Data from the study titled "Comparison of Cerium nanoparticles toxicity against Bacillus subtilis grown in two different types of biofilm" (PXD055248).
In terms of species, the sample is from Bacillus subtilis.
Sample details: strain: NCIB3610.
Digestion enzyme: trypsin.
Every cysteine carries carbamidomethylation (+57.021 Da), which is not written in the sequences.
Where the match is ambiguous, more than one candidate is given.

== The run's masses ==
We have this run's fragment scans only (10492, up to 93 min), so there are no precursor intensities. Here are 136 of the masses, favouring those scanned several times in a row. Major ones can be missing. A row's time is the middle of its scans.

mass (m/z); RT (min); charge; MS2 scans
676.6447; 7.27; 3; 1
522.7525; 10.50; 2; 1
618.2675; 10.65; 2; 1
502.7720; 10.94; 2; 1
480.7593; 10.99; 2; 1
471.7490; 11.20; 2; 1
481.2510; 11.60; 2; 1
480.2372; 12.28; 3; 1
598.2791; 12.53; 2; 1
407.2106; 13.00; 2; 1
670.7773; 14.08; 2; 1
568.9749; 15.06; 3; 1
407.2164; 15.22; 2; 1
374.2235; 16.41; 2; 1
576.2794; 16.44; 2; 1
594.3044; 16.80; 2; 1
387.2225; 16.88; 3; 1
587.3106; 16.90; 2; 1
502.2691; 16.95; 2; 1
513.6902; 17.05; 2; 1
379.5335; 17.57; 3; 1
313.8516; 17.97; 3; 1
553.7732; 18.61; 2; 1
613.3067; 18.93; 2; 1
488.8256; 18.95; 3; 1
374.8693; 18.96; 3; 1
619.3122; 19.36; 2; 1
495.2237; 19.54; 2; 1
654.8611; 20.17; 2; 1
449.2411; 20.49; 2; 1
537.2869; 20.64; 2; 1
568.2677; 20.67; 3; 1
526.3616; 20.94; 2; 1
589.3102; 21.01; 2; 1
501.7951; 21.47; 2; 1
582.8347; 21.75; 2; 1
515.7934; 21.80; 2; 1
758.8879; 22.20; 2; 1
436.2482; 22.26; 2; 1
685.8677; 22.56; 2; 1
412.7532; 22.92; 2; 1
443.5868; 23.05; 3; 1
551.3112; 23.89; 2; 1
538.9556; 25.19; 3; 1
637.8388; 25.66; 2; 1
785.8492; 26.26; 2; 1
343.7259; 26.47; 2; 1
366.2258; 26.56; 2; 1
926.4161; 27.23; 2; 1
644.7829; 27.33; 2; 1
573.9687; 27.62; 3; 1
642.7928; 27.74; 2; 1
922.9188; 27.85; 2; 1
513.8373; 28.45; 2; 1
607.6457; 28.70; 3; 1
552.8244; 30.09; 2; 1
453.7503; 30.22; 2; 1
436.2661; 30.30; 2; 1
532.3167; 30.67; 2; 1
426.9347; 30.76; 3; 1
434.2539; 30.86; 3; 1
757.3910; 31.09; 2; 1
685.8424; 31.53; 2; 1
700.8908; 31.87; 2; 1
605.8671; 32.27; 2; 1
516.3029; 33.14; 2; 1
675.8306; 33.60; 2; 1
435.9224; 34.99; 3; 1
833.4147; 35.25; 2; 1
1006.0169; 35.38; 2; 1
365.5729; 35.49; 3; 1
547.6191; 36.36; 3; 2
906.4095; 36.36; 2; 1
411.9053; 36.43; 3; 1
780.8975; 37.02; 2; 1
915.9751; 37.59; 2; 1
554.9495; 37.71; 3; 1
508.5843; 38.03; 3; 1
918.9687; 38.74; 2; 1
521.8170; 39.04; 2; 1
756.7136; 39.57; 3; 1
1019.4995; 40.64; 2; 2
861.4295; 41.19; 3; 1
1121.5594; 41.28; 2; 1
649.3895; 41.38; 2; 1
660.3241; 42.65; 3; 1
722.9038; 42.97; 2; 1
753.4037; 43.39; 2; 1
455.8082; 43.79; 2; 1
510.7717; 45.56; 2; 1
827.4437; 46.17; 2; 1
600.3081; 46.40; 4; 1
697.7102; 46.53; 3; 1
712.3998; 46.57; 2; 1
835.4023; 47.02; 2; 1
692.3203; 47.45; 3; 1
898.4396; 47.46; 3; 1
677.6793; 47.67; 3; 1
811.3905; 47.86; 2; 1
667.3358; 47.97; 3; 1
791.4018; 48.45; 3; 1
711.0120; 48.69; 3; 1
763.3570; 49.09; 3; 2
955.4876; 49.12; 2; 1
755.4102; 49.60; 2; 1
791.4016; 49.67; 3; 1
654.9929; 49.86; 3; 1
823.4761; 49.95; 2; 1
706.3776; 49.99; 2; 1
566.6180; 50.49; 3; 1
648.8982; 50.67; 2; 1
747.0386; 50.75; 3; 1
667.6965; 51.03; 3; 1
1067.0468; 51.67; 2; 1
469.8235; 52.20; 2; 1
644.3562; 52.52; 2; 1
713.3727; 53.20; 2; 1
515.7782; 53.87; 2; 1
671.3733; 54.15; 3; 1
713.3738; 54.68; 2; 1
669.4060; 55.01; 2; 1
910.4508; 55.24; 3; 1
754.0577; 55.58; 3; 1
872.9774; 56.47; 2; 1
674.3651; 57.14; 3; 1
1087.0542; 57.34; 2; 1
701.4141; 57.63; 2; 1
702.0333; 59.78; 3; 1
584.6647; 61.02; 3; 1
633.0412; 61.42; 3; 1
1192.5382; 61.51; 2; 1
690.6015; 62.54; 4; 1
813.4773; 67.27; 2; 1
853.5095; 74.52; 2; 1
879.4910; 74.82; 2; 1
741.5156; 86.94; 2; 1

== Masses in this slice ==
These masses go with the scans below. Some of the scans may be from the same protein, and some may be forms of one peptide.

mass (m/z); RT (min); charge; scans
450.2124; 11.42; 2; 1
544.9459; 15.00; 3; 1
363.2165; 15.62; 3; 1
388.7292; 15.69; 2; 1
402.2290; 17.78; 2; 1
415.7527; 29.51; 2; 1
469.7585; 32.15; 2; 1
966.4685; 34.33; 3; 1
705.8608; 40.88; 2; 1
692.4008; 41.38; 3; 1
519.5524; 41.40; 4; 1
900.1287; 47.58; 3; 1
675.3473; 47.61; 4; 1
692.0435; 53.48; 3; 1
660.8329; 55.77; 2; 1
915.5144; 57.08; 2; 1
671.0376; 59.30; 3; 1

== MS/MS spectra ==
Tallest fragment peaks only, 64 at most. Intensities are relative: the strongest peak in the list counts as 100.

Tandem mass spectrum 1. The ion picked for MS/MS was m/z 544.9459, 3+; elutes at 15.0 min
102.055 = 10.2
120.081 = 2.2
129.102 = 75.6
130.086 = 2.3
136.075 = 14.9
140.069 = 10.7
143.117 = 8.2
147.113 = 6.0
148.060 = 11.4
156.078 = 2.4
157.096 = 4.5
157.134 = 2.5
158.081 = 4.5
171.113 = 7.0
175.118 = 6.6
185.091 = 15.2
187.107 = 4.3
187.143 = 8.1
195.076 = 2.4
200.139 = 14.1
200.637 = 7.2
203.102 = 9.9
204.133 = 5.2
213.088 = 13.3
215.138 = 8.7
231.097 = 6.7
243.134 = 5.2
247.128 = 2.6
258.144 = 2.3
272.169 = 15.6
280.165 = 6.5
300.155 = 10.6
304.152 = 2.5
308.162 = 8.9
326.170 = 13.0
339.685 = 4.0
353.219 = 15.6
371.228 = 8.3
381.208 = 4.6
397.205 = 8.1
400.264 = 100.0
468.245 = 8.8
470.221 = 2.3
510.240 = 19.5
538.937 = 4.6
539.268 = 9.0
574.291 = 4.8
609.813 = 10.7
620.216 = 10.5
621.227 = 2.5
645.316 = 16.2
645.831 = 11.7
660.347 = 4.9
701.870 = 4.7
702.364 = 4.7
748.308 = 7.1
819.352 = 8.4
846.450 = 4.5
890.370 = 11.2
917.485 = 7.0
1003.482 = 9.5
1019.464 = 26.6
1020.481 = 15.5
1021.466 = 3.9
Peptide candidates: {"ETLAAKPDEYDPRK": "secure"}
From: Probable fructose-bisphosphate aldolase (fbaA, P13243)
Fragment assignments: 400.264 = y(3) | 129.102 = y(1)-H2O | 1019.464 = y(8) | 510.240 = y(8)++ | 645.316 = y(11)++ | 136.075 = imm(Y) | 200.139 = internal AK | 213.088 = b(2)-H2O | 326.170 = b(3)-H2O | 609.813 = y(10)++ | 620.216 = internal PDEYD | 102.055 = a(1) | 203.102 = a(2) | 539.268 = parent-NH3+++ | 468.245 = b(5)-H2O | 215.138 = internal TL | 397.205 = b(4)-H2O | 187.143 = internal TL-CO | 200.637 = y(3)++ | 231.097 = b(2) | 147.113 = y(1) | 660.347 = y(5)-H2O | 574.291 = y(9)++ | 701.870 = y(12)++ | 538.937 = parent-H2O+++ | 339.685 = y(5)++ | 130.086 = y(1)-NH3 | 470.221 = internal KPDE

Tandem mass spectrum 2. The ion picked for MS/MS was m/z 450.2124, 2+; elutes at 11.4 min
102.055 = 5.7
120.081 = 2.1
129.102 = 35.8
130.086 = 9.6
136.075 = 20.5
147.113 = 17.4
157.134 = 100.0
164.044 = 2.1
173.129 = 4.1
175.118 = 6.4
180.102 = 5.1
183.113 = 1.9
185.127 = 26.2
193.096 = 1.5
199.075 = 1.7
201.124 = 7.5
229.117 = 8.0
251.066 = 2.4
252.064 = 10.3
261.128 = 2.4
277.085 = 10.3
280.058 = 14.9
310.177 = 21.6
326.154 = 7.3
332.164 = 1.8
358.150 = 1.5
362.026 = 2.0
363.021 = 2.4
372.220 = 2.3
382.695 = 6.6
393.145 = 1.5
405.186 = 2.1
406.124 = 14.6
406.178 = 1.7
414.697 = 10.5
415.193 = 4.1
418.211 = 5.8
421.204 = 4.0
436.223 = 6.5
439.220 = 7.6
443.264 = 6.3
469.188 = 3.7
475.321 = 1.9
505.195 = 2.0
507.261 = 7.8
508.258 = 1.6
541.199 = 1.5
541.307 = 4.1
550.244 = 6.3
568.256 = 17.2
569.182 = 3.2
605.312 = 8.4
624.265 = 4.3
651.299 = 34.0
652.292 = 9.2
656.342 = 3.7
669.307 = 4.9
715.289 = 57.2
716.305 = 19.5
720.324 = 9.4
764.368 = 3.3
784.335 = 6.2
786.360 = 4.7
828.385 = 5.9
Peptide candidates: {"ALM[+15.9949]EEYK": "secure"}
From: Probable fructose-bisphosphate aldolase (fbaA, P13243)
Fragment assignments: 157.134 = a(2) | 715.289 = y(5) | 129.102 = y(1)-H2O | 651.299 = y(5)-CH4SO | 185.127 = b(2) | 310.177 = y(2) | 136.075 = imm(Y) | 147.113 = y(1) | 568.256 = y(4) | 414.697 = y(6)++ | 277.085 = internal M[+15.9949]E | 130.086 = y(1)-NH3 | 439.220 = y(3) | 326.154 = y(5)-CH4SO++ | 382.695 = y(6)-CH4SO++ | 550.244 = y(4)-H2O | 828.385 = y(6) | 418.211 = parent-CH4SO++ | 102.055 = imm(E) | 421.204 = y(3)-H2O | 261.128 = internal LM[+15.9949] | 332.164 = b(3) | 406.178 = y(6)-NH3++ | 358.150 = y(5)++

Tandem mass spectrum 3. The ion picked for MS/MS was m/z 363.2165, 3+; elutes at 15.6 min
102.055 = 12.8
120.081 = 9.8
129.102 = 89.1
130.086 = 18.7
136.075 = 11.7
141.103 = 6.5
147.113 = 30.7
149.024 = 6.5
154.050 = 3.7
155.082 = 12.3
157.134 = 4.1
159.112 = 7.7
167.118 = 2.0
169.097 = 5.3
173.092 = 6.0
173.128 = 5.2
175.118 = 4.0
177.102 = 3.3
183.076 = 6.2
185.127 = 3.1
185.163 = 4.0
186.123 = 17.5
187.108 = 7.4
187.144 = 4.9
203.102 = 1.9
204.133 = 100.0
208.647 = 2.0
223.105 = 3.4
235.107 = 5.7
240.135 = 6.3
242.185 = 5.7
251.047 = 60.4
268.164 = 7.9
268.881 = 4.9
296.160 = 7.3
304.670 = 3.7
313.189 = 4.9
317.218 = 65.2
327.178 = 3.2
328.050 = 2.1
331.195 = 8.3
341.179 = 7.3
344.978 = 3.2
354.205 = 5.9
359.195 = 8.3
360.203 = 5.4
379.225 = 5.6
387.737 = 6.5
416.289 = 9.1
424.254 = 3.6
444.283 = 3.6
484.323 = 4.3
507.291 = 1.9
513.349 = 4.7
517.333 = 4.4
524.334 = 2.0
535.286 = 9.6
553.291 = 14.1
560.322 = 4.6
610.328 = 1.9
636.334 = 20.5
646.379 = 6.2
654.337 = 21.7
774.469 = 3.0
Peptide candidates: {"EAIKETVIGK": "secure"}
From: Probable fructose-bisphosphate aldolase (fbaA, P13243)
Fragment assignments: 204.133 = y(2) | 129.102 = y(1)-H2O | 317.218 = y(3) | 147.113 = y(1) | 654.337 = b(6)-H2O | 130.086 = y(1)-NH3 | 186.123 = y(2)-H2O | 553.291 = b(5)-H2O | 102.055 = a(1) | 416.289 = y(4) | 359.195 = internal KET | 159.112 = y(3)++ | 187.108 = y(2)-NH3 | 341.179 = internal KET-H2O | 296.160 = b(3)-H2O | 387.737 = y(7)++ | 646.379 = y(6) | 183.076 = b(2)-H2O | 173.092 = a(2) | 242.185 = internal IK | 379.225 = y(7)-NH3++ | 517.333 = y(5) | 157.134 = internal AI-CO | 424.254 = b(4)-H2O | 444.283 = y(8)++ | 185.127 = internal AI | 774.469 = y(7) | 208.647 = y(4)++

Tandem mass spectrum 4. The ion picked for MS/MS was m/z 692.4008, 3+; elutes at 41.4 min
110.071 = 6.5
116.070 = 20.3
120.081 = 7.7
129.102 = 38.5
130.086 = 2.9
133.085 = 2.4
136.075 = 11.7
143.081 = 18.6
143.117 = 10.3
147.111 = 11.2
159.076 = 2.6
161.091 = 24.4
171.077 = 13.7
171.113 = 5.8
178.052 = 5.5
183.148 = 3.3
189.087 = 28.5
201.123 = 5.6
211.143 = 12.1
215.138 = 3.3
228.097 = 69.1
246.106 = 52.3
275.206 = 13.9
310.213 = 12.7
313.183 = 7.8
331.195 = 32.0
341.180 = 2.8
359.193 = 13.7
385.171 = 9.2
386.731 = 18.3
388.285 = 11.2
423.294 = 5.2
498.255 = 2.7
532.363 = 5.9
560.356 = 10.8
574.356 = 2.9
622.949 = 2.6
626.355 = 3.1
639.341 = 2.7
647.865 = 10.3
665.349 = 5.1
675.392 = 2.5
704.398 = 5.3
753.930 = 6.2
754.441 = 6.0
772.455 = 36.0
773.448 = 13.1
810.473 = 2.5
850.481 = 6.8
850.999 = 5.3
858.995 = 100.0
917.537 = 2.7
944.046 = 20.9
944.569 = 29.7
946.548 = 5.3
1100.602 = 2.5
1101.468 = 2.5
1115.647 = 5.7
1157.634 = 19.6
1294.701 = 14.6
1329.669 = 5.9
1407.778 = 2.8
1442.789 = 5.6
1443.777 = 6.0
Peptide candidates: {"STGLPLVLHGGTGIPTADIKK": "secure"}
From: Probable fructose-bisphosphate aldolase (fbaA, P13243)
Fragment assignments: 858.995 = y(17)++ | 228.097 = b(3)-H2O | 246.106 = b(3) | 129.102 = y(1)-H2O | 772.455 = y(7) | 331.195 = a(4) | 189.087 = b(2) | 161.091 = a(2) | 944.046 = y(19)++ | 1157.634 = y(12) | 386.731 = y(7)++ | 1294.701 = y(13) | 275.206 = y(2) | 171.077 = b(2)-H2O | 359.193 = b(4) | 310.213 = internal PLV | 211.143 = internal LP | 388.285 = y(3) | 147.111 = y(1) | 560.356 = internal PLVLH | 143.117 = internal GL-CO | 647.865 = y(13)++ | 385.171 = internal PTAD | 850.481 = y(17)-NH3++ | 110.071 = imm(H) | 753.930 = y(15)++ | 754.441 = y(7)-H2O | 171.113 = internal GL | 704.398 = y(14)++ | 423.294 = internal LPLV | 183.148 = internal LP-CO | 130.086 = y(1)-NH3 | 574.356 = y(5) | 341.180 = b(4)-H2O | 1407.778 = y(14) | 639.341 = y(13)-NH3++ | 498.255 = internal PTADI | 159.076 = internal TG | 810.473 = y(16)++ | 675.392 = y(6)

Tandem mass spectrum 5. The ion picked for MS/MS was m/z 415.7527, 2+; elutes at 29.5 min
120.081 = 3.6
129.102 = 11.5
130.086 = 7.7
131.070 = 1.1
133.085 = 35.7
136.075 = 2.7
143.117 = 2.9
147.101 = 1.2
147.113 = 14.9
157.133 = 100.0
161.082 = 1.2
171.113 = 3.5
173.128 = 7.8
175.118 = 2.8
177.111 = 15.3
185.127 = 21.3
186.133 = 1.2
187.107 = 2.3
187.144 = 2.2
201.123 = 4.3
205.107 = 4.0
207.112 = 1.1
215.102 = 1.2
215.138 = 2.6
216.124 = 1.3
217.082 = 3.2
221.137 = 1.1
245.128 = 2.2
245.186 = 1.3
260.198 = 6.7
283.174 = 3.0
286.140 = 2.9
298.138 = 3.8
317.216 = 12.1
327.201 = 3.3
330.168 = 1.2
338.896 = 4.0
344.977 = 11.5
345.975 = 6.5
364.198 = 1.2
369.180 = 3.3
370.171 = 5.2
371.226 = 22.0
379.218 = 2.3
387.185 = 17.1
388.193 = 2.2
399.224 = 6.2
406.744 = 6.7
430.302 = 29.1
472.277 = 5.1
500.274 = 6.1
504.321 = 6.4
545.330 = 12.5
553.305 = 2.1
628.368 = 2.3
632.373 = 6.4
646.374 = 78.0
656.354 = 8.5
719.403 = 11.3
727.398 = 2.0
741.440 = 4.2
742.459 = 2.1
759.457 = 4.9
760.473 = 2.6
Peptide candidates: {"ALTDLGIK": "secure"}
From: Transaldolase (tal, P19669)
Fragment assignments: 157.133 = a(2) | 646.374 = y(6) | 430.302 = y(4) | 371.226 = y(7)-H2O++ | 185.127 = b(2) | 387.185 = internal TDLG | 147.113 = y(1) | 545.330 = y(5) | 317.216 = y(3) | 129.102 = y(1)-H2O | 130.086 = y(1)-NH3 | 260.198 = y(2) | 406.744 = parent-H2O++ | 399.224 = internal DLGI | 759.457 = y(7) | 741.440 = y(7)-H2O | 171.113 = internal LG | 217.082 = internal TD | 143.117 = internal LG-CO | 286.140 = internal DLG | 215.138 = internal LT | 628.368 = y(6)-H2O | 187.144 = internal LT-CO | 553.305 = b(6)-H2O | 186.133 = b(2) isotope

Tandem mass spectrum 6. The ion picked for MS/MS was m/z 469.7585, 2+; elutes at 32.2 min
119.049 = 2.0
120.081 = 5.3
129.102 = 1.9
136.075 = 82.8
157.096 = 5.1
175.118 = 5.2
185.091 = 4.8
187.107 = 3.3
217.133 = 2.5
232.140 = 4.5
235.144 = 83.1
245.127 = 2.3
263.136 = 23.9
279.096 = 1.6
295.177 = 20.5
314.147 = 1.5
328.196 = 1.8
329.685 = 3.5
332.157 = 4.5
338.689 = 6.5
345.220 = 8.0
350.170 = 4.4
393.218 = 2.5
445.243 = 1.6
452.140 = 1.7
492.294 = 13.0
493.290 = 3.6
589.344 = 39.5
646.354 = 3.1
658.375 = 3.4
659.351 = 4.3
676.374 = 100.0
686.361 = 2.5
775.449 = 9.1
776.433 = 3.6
Peptide candidates: {"YVSPFLGR": "secure"}
From: Transaldolase (tal, P19669)
Fragment assignments: 676.374 = y(6) | 235.144 = a(2) | 136.075 = imm(Y) | 589.344 = y(5) | 263.136 = b(2) | 295.177 = y(5)++ | 492.294 = y(4) | 775.449 = y(7) | 345.220 = y(3) | 338.689 = y(6)++ | 120.081 = imm(F) | 175.118 = y(1) | 157.096 = internal SP-CO | 185.091 = internal SP | 332.157 = b(3)-H2O | 232.140 = y(2) | 350.170 = b(3) | 659.351 = y(6)-NH3 | 329.685 = y(6)-H2O++ | 658.375 = y(6)-H2O | 187.107 = internal VS | 245.127 = b(2)-H2O | 328.196 = y(3)-NH3 | 445.243 = internal SPFL

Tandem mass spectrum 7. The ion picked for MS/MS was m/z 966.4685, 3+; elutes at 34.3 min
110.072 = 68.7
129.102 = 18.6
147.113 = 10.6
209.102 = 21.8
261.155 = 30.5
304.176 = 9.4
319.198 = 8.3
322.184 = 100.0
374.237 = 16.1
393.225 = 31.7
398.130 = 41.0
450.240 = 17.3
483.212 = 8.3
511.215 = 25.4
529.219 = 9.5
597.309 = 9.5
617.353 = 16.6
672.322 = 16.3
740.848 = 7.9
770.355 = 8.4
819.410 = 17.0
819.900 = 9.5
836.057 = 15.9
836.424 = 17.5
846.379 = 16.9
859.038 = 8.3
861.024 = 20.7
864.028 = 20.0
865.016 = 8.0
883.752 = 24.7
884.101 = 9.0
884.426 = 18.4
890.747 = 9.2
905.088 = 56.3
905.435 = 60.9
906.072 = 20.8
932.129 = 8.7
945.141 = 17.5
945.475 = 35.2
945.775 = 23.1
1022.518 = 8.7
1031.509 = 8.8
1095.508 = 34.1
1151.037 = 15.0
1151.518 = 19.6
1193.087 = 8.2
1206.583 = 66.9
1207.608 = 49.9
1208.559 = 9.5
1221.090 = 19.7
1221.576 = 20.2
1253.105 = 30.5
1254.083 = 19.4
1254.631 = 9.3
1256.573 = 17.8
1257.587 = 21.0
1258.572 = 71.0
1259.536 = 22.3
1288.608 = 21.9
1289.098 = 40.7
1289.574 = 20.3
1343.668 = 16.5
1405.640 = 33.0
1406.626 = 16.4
Peptide candidates: {"AIHAGFTSVM[+15.9949]IDASHHPFEENVATTAK": "probable"}
From: Probable fructose-bisphosphate aldolase (fbaA, P13243)
Fragment assignments: 322.184 = b(3) | 110.072 = imm(H) | 1206.583 = y(11) | 905.088 = y(25)+++ | 945.475 = parent-CH4SO+++ isotope | 393.225 = b(4) | 1253.105 = y(23)++ | 1288.608 = y(24)++ | 1221.090 = y(23)-CH4SO++ | 129.102 = y(1)-H2O | 945.141 = parent-CH4SO+++ | 450.240 = b(5) | 1343.668 = y(12) | 672.322 = y(12)++ | 1151.037 = y(21)++ | 147.113 = y(1) | 819.900 = y(15)++ | 597.309 = b(6) | 304.176 = b(3)-H2O | 1031.509 = b(10) | 319.198 = y(3) | 740.848 = y(13)++

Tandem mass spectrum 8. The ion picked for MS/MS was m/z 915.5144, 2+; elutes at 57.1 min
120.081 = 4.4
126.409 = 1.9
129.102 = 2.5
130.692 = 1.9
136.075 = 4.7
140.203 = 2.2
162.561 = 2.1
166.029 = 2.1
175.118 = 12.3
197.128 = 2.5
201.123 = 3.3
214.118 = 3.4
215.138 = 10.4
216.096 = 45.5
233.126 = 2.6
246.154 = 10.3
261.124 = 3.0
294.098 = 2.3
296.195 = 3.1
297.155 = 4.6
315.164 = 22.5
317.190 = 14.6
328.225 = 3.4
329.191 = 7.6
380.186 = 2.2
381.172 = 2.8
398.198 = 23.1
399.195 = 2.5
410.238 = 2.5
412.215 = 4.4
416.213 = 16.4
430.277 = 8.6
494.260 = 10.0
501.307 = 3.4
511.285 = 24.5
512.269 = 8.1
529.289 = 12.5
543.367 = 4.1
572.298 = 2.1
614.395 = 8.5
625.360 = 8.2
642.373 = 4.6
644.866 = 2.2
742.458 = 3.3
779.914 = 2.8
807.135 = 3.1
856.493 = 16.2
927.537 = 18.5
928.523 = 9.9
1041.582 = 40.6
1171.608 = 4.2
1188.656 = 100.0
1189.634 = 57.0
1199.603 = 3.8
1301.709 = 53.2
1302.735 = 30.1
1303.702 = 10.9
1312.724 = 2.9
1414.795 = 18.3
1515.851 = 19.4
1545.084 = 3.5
Peptide candidates: {"TNVTLIFNANQALLAAR": "secure"}
From: Transaldolase (tal, P19669)
Fragment assignments: 1188.656 = y(11) | 1301.709 = y(12) | 216.096 = b(2) | 1041.582 = y(10) | 511.285 = b(5)-H2O | 398.198 = b(4)-H2O | 315.164 = b(3) | 1515.851 = y(14) | 927.537 = y(9) | 1414.795 = y(13) | 416.213 = b(4) | 856.493 = y(8) | 317.190 = y(3) | 529.289 = b(5) | 175.118 = y(1) | 215.138 = internal TL | 246.154 = y(2) | 430.277 = y(4) | 614.395 = y(6) | 625.360 = b(6)-NH3 | 512.269 = b(5)-NH3 | 297.155 = b(3)-H2O | 642.373 = b(6) | 120.081 = imm(F) | 1171.608 = y(11)-NH3 | 543.367 = y(5) | 1199.603 = b(11)-NH3 | 214.118 = internal NV | 201.123 = internal VT | 742.458 = y(7) | 197.128 = internal TL-H2O | 399.195 = b(4)-NH3

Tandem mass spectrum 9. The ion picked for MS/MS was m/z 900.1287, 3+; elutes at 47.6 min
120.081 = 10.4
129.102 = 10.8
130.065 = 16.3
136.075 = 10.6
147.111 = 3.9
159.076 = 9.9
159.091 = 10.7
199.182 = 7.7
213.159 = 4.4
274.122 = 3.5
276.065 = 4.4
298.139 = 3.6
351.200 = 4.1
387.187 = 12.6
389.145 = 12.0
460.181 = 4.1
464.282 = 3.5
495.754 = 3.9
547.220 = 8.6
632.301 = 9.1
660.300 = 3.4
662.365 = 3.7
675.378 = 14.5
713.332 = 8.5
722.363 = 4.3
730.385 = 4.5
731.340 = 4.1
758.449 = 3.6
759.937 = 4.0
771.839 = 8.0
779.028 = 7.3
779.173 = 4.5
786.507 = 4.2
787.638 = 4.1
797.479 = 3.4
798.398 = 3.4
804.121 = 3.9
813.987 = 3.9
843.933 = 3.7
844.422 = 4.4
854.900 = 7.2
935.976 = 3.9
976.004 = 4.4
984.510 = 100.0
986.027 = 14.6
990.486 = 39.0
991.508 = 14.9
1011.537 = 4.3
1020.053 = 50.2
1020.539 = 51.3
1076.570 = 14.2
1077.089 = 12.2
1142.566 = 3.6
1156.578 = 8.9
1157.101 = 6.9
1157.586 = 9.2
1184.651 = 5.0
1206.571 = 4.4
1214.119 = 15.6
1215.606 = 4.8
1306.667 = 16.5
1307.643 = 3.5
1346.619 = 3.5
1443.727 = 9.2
Peptide candidates: {"TGIDCLAPALGSVHGPYKGEPNLGFK": "secure"}
From: Probable fructose-bisphosphate aldolase (fbaA, P13243)
Fragment assignments: 984.510 = y(19)++ | 1020.053 = y(20)++ | 1306.667 = y(12) | 1214.119 = y(23)++ | 675.378 = y(6) | 1076.570 = y(21)++ | 387.187 = b(4) | 389.145 = internal IDC | 129.102 = y(1)-H2O | 136.075 = imm(Y) | 120.081 = imm(F) | 159.076 = b(2) | 1443.727 = y(13) | 1157.586 = b(12) isotope | 632.301 = a(6) | 1156.578 = b(12) | 547.220 = b(5) | 713.332 = b(7)-H2O | 976.004 = y(19)-NH3++ | 276.065 = internal DC | 844.422 = y(8)-NH3 | 722.363 = y(13)++ | 1011.537 = y(20)-NH3++ | 460.181 = internal DCLA | 351.200 = y(3) | 731.340 = b(7) | 935.976 = y(18)++ | 147.111 = y(1) | 843.933 = y(16)++ | 464.282 = y(4) | 274.122 = internal CL | 660.300 = b(6)

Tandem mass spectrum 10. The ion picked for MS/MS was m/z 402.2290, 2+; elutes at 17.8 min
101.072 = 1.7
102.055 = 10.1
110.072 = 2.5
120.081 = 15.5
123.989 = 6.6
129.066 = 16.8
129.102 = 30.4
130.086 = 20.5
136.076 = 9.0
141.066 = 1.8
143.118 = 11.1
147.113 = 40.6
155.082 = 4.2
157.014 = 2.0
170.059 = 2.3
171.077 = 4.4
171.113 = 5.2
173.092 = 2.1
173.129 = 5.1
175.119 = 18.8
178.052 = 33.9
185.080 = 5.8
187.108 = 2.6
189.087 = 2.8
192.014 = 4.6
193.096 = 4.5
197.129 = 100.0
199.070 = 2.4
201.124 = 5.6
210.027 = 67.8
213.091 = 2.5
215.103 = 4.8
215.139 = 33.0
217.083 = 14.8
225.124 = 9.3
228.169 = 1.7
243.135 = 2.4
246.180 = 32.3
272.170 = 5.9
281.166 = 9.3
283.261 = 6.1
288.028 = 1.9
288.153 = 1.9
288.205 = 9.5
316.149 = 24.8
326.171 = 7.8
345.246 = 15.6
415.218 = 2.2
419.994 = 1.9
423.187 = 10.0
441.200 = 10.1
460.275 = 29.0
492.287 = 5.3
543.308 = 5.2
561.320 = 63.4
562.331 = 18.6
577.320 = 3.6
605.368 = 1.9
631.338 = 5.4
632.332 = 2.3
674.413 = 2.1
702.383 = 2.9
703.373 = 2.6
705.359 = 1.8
Peptide candidates: {"EITDVVK": "secure"}
From: Transaldolase (tal, P19669)
Fragment assignments: 561.320 = y(5) | 147.113 = y(1) | 215.139 = a(2) | 246.180 = y(2) | 129.102 = y(1)-H2O | 460.275 = y(4) | 316.149 = internal TDV | 130.086 = y(1)-NH3 | 345.246 = y(3) | 441.200 = b(4)-H2O | 102.055 = a(1) | 225.124 = b(2)-H2O | 281.166 = y(5)++ | 326.171 = b(3)-H2O | 543.308 = y(5)-H2O | 243.135 = b(2) | 415.218 = internal TDVV | 674.413 = y(6) | 228.169 = y(2)-H2O

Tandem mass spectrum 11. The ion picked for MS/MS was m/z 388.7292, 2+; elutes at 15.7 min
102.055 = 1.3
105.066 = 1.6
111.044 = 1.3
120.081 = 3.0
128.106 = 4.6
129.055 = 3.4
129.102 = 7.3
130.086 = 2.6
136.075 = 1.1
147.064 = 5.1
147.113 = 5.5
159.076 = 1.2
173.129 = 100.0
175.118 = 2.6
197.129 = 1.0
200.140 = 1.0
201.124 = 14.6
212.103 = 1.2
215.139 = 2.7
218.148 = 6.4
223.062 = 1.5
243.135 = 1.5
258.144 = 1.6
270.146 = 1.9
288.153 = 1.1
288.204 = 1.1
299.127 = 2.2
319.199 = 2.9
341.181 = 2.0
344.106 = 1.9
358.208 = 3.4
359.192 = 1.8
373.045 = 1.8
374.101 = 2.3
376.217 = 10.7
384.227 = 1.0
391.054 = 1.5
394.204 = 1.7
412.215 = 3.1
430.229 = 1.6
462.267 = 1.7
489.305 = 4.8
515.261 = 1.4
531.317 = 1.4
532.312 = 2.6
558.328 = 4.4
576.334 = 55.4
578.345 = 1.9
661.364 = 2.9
Peptide candidates: {"SISLGTAK": "secure"}
From: Probable fructose-bisphosphate aldolase (fbaA, P13243)
Fragment assignments: 173.129 = a(2) | 576.334 = y(6) | 201.124 = b(2) | 376.217 = y(4) | 129.102 = y(1)-H2O | 218.148 = y(2) | 147.113 = y(1) | 489.305 = y(5) | 558.328 = y(6)-H2O | 358.208 = y(4)-H2O | 319.199 = y(3) | 130.086 = y(1)-NH3 | 270.146 = b(3)-H2O | 359.192 = y(4)-NH3 | 258.144 = internal SLG | 159.076 = internal GT | 288.153 = b(3) | 200.140 = y(2)-H2O

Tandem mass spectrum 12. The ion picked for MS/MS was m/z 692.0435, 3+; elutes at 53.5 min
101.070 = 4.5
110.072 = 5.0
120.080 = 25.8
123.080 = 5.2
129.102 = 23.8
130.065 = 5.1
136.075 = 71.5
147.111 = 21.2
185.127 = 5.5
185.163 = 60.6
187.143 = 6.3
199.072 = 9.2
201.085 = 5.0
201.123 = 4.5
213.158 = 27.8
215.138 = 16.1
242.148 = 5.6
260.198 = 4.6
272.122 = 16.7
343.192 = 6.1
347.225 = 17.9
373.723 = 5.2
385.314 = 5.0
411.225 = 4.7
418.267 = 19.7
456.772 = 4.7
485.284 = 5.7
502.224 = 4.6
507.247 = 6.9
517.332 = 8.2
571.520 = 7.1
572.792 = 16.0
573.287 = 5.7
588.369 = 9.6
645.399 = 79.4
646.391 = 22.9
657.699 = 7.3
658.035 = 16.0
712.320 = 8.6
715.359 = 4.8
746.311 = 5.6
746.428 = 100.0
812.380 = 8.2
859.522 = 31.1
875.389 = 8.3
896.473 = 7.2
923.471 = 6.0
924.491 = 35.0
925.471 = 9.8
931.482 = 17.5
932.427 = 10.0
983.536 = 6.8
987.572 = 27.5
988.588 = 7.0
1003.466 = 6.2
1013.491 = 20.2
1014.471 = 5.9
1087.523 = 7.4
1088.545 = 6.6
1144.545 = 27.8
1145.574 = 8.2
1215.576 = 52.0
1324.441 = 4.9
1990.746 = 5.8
Peptide candidates: {"VIASTHSDLYGALTGAVASLK": "secure"}
From: Citrate/2-methylcitrate synthase (mmgD, P45858)
Fragment assignments: 746.428 = y(8) | 645.399 = y(7) | 136.075 = imm(Y) | 185.163 = a(2) | 1215.576 = b(12) | 924.491 = b(9) | 859.522 = y(9) | 213.158 = b(2) | 1144.545 = b(11) | 987.572 = y(11) | 129.102 = y(1)-H2O | 147.111 = y(1) | 418.267 = y(4) | 347.225 = y(3) | 931.482 = y(19)++ | 215.138 = internal LT | 572.792 = b(11)++ | 588.369 = y(6) | 517.332 = y(5) | 1087.523 = b(10) | 896.473 = a(9) | 187.143 = internal LT-CO | 485.284 = y(11)-H2O++ | 242.148 = internal GAL | 185.127 = internal IA | 373.723 = y(8)++ | 110.072 = imm(H) | 715.359 = b(14)++ | 456.772 = y(10)-H2O++ | 260.198 = y(2) | 201.123 = y(4)-NH3++

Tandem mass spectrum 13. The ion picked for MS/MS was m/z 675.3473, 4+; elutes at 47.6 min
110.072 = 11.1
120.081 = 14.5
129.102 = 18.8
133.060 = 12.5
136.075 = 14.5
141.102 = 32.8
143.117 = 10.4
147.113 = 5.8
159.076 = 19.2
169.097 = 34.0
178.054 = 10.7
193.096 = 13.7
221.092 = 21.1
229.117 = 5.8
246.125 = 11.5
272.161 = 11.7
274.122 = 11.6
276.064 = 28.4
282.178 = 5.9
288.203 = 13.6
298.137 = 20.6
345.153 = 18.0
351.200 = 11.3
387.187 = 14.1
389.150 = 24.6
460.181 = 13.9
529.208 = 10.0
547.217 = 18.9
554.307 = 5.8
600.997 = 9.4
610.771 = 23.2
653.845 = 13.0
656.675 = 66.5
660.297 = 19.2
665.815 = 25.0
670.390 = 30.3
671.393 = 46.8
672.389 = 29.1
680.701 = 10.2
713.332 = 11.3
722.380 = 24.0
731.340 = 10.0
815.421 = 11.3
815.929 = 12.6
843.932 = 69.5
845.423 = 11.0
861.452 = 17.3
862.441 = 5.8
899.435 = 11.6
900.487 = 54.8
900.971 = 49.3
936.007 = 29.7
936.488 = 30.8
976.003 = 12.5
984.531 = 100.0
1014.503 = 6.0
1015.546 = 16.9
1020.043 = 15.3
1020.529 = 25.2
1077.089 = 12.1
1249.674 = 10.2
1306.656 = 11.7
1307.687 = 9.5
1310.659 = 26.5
The same neutral mass as scan 9, at another charge and at about the same time. The peaks in common include that scan's b(7), y(1), y(3), y(12), y(13)++, y(16)++, y(19)++ and y(20)++.
Peptide candidates: {"TGIDCLAPALGSVHGPYKGEPNLGFK": "secure"}
From: Probable fructose-bisphosphate aldolase (fbaA, P13243)
Fragment assignments: 984.531 = y(19)++ | 843.932 = y(16)++ | 656.675 = y(19)+++ | 900.487 = y(17)++ | 169.097 = internal AP | 141.102 = internal AP-CO | 936.007 = y(18)++ | 276.064 = internal DC | 389.150 = internal IDC | 722.380 = y(13)++ | 159.076 = b(2) | 660.297 = b(6) | 547.217 = b(5) | 129.102 = y(1)-H2O | 861.452 = y(8) | 1020.043 = y(20)++ | 120.081 = imm(F) | 136.075 = imm(Y) | 387.187 = b(4) | 653.845 = y(12)++ | 815.929 = y(15)++ isotope | 976.003 = y(19)-NH3++ | 272.161 = b(3) | 1306.656 = y(12) | 274.122 = internal CL | 899.435 = b(9) | 815.421 = y(15)++ | 713.332 = b(7)-H2O | 351.200 = y(3) | 110.072 = imm(H) | 1249.674 = y(11) | 529.208 = b(5)-H2O | 731.340 = b(7) | 229.117 = internal ID | 147.113 = y(1)

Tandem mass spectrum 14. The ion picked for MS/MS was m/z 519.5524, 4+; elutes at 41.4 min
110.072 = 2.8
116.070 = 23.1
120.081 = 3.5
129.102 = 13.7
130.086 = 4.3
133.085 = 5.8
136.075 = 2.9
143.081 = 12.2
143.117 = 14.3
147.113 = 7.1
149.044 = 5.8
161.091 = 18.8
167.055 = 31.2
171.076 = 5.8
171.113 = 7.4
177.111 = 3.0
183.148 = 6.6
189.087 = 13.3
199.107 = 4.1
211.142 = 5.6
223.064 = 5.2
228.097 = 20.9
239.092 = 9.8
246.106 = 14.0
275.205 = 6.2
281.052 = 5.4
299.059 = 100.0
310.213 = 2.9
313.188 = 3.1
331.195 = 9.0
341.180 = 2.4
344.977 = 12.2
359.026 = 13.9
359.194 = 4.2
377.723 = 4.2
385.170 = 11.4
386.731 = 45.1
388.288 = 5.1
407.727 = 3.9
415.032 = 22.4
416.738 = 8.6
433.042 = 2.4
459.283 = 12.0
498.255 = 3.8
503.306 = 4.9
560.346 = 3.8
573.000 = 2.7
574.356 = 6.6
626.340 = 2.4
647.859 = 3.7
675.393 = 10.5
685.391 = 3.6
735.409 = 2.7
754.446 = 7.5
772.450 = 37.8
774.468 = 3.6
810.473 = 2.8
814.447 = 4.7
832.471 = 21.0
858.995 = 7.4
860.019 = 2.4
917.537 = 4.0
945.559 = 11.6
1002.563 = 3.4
The same neutral mass as scan 4, in a different charge state and at about the same time. Recurring here: that scan's y(3), y(5), y(6), y(7), y(7)++, y(13)++, y(16)++ and y(17)++.
Peptide candidates: {"STGLPLVLHGGTGIPTADIKK": "secure"}
From: Probable fructose-bisphosphate aldolase (fbaA, P13243)
Fragment assignments: 386.731 = y(7)++ | 772.450 = y(7) | 228.097 = b(3)-H2O | 161.091 = a(2) | 246.106 = b(3) | 129.102 = y(1)-H2O | 189.087 = b(2) | 385.170 = internal PTAD | 675.393 = y(6) | 331.195 = a(4) | 754.446 = y(7)-H2O | 858.995 = y(17)++ | 147.113 = y(1) | 574.356 = y(5) | 275.205 = y(2) | 171.076 = b(2)-H2O | 388.288 = y(3) | 503.306 = y(4) | 130.086 = y(1)-NH3 | 377.723 = y(7)-H2O++ | 359.194 = b(4) | 498.255 = internal PTADI | 647.859 = y(13)++ | 310.213 = internal PLV | 110.072 = imm(H) | 810.473 = y(16)++ | 573.000 = y(17)+++ | 341.180 = b(4)-H2O

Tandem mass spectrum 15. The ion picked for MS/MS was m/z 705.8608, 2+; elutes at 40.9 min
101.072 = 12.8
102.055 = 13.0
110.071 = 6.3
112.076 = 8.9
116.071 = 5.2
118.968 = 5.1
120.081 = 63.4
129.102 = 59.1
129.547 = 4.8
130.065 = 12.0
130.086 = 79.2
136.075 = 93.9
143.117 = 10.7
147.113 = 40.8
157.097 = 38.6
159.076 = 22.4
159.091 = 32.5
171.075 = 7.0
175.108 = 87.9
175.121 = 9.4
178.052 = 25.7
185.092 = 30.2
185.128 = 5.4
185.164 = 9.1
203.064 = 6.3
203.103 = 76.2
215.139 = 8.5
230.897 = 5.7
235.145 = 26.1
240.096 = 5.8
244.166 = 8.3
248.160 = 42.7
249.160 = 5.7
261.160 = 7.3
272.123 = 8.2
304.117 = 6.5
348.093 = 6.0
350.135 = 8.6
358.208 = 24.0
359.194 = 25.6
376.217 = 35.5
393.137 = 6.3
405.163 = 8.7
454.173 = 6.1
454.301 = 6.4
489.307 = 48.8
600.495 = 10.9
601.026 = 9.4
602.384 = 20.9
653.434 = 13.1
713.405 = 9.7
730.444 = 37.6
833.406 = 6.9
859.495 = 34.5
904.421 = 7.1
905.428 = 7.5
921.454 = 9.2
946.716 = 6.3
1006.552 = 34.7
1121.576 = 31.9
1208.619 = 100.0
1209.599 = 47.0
Peptide candidates: {"TTSDFEQLLQTK": "secure"}
From: Citrate/2-methylcitrate synthase (mmgD, P45858)
Fragment assignments: 1208.619 = y(10) | 175.108 = a(2) | 130.086 = y(1)-NH3 | 203.103 = b(2) | 120.081 = imm(F) | 129.102 = y(1)-H2O | 489.307 = y(4) | 248.160 = y(2) | 147.113 = y(1) | 730.444 = y(6) | 376.217 = y(3) | 1006.552 = y(8) | 859.495 = y(7) | 1121.576 = y(9) | 185.092 = b(2)-H2O | 359.194 = y(3)-NH3 | 358.208 = y(3)-H2O | 602.384 = y(5) | 102.055 = imm(E) | 101.072 = imm(Q) | 713.405 = y(6)-NH3 | 405.163 = b(4) | 350.135 = internal SDF | 272.123 = b(3)-H2O | 905.428 = b(8)-H2O isotope | 904.421 = b(8)-H2O | 203.064 = internal SD

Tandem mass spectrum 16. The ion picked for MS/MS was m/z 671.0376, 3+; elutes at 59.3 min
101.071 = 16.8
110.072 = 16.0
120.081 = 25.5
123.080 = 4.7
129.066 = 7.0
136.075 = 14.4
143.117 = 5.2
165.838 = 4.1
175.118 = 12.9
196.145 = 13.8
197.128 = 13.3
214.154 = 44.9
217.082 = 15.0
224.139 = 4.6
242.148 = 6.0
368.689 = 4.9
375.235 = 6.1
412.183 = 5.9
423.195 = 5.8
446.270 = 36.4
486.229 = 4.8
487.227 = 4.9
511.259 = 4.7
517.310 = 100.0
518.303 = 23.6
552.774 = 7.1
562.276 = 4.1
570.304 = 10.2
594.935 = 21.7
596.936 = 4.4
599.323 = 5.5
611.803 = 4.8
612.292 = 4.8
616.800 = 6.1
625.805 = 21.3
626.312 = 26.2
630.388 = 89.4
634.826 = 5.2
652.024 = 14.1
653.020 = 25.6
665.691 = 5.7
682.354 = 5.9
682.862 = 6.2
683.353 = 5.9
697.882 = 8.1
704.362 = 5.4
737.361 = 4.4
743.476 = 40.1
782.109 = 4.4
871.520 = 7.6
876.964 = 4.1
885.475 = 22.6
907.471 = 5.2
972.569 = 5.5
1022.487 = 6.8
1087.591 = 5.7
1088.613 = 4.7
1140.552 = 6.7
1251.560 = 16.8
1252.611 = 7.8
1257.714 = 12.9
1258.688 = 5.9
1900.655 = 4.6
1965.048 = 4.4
Peptide candidates: {"QIFDIHGLDTQIIAASIR": "secure"}
From: Transaldolase (tal, P19669)
Fragment assignments: 517.310 = y(5) | 630.388 = y(6) | 214.154 = a(2) | 743.476 = y(7) | 446.270 = y(4) | 626.312 = b(11)-NH3++ | 120.081 = imm(F) | 885.475 = y(16)++ | 625.805 = b(11)-H2O++ | 101.071 = a(1) | 110.072 = imm(H) | 217.082 = internal DT | 1257.714 = y(12) | 175.118 = y(1) | 697.882 = y(13)++ | 871.520 = y(8) | 1022.487 = b(9)-NH3 | 1140.552 = b(10) | 682.862 = b(12)-H2O++ isotope | 375.235 = y(3) | 242.148 = b(2) | 682.354 = b(12)-H2O++ | 423.195 = internal DIHG | 1087.591 = y(10) | 972.569 = y(9) | 599.323 = b(5)-H2O | 907.471 = b(8)-NH3 | 634.826 = b(11)++ | 368.689 = b(6)-H2O++ | 487.227 = b(4)-NH3 | 486.229 = b(4)-H2O | 511.259 = b(9)-H2O++ | 224.139 = b(2)-H2O | 737.361 = b(6)-NH3 | 876.964 = y(16)-NH3++ | 562.276 = b(10)-NH3++

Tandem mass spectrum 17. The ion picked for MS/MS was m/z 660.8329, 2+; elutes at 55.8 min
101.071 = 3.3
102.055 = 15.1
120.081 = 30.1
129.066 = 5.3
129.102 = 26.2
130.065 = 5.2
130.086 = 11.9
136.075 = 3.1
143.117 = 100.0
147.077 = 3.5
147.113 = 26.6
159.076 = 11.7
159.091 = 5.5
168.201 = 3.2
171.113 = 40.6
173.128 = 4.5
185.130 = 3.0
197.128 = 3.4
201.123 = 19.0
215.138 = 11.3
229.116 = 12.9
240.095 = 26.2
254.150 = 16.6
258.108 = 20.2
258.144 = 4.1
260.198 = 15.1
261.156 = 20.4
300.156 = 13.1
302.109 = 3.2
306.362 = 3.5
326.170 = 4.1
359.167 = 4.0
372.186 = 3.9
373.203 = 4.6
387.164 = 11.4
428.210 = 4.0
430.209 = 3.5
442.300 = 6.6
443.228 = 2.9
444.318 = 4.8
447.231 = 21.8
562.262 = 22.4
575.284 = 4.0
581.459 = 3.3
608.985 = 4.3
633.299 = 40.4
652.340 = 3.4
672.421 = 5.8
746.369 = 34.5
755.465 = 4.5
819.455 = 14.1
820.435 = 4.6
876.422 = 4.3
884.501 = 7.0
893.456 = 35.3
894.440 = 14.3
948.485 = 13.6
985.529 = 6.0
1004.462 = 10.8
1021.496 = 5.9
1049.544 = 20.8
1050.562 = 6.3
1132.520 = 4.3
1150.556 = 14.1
Peptide candidates: {"GIEQFLADWNK": "secure"}
From: Transaldolase (tal, P19669)
Fragment assignments: 143.117 = a(2) | 171.113 = b(2) | 633.299 = y(5) | 893.456 = y(7) | 120.081 = imm(F) | 147.113 = y(1) | 129.102 = y(1)-H2O | 562.262 = y(4) | 447.231 = y(3) | 261.156 = y(2) | 258.108 = internal EQ | 102.055 = imm(E) | 1150.556 = y(9) | 300.156 = b(3) | 130.086 = y(1)-NH3 | 1021.496 = y(8) | 159.091 = imm(W) | 876.422 = y(7)-NH3 | 428.210 = b(4) | 575.284 = b(5) | 430.209 = y(3)-NH3 | 101.071 = imm(Q) | 185.130 = internal LA

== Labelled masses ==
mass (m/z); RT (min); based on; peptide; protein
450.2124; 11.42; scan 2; ALM[+15.9949]EEYK; fbaA
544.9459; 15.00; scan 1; ETLAAKPDEYDPRK; fbaA
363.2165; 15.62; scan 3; EAIKETVIGK; fbaA
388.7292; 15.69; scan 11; SISLGTAK; fbaA
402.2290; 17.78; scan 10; EITDVVK; tal
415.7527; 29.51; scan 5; ALTDLGIK; tal
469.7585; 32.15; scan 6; YVSPFLGR; tal
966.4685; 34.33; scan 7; AIHAGFTSVM[+15.9949]IDASHHPFEENVATTAK; fbaA
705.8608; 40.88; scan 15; TTSDFEQLLQTK; mmgD
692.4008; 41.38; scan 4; STGLPLVLHGGTGIPTADIKK; fbaA
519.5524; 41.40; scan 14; STGLPLVLHGGTGIPTADIKK; fbaA
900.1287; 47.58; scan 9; TGIDCLAPALGSVHGPYKGEPNLGFK; fbaA
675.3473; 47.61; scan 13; TGIDCLAPALGSVHGPYKGEPNLGFK; fbaA
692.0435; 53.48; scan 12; VIASTHSDLYGALTGAVASLK; mmgD
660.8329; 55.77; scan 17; GIEQFLADWNK; tal
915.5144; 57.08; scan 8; TNVTLIFNANQALLAAR; tal
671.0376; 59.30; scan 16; QIFDIHGLDTQIIAASIR; tal

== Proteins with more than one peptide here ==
- Scans 1, 2, 3, 4, 7, 9, 11, 13 and 14: 7 peptides of Probable fructose-bisphosphate aldolase (fbaA, P13243). These scans cover residues 69-75, 96-122, 168-193, 201-229, 246-259 and 266-275 of its 285 residues.
- Scans 5, 6, 8, 10, 16 and 17: 6 peptides of Transaldolase (tal, P19669). These scans cover residues 46-52, 97-121, 126-133, 150-167 and 202-212 of its 212 residues.
- Scans 12 and 15: 2 peptides of Citrate/2-methylcitrate synthase (mmgD, P45858). These scans cover residues 199-219 and 239-250 of its 372 residues.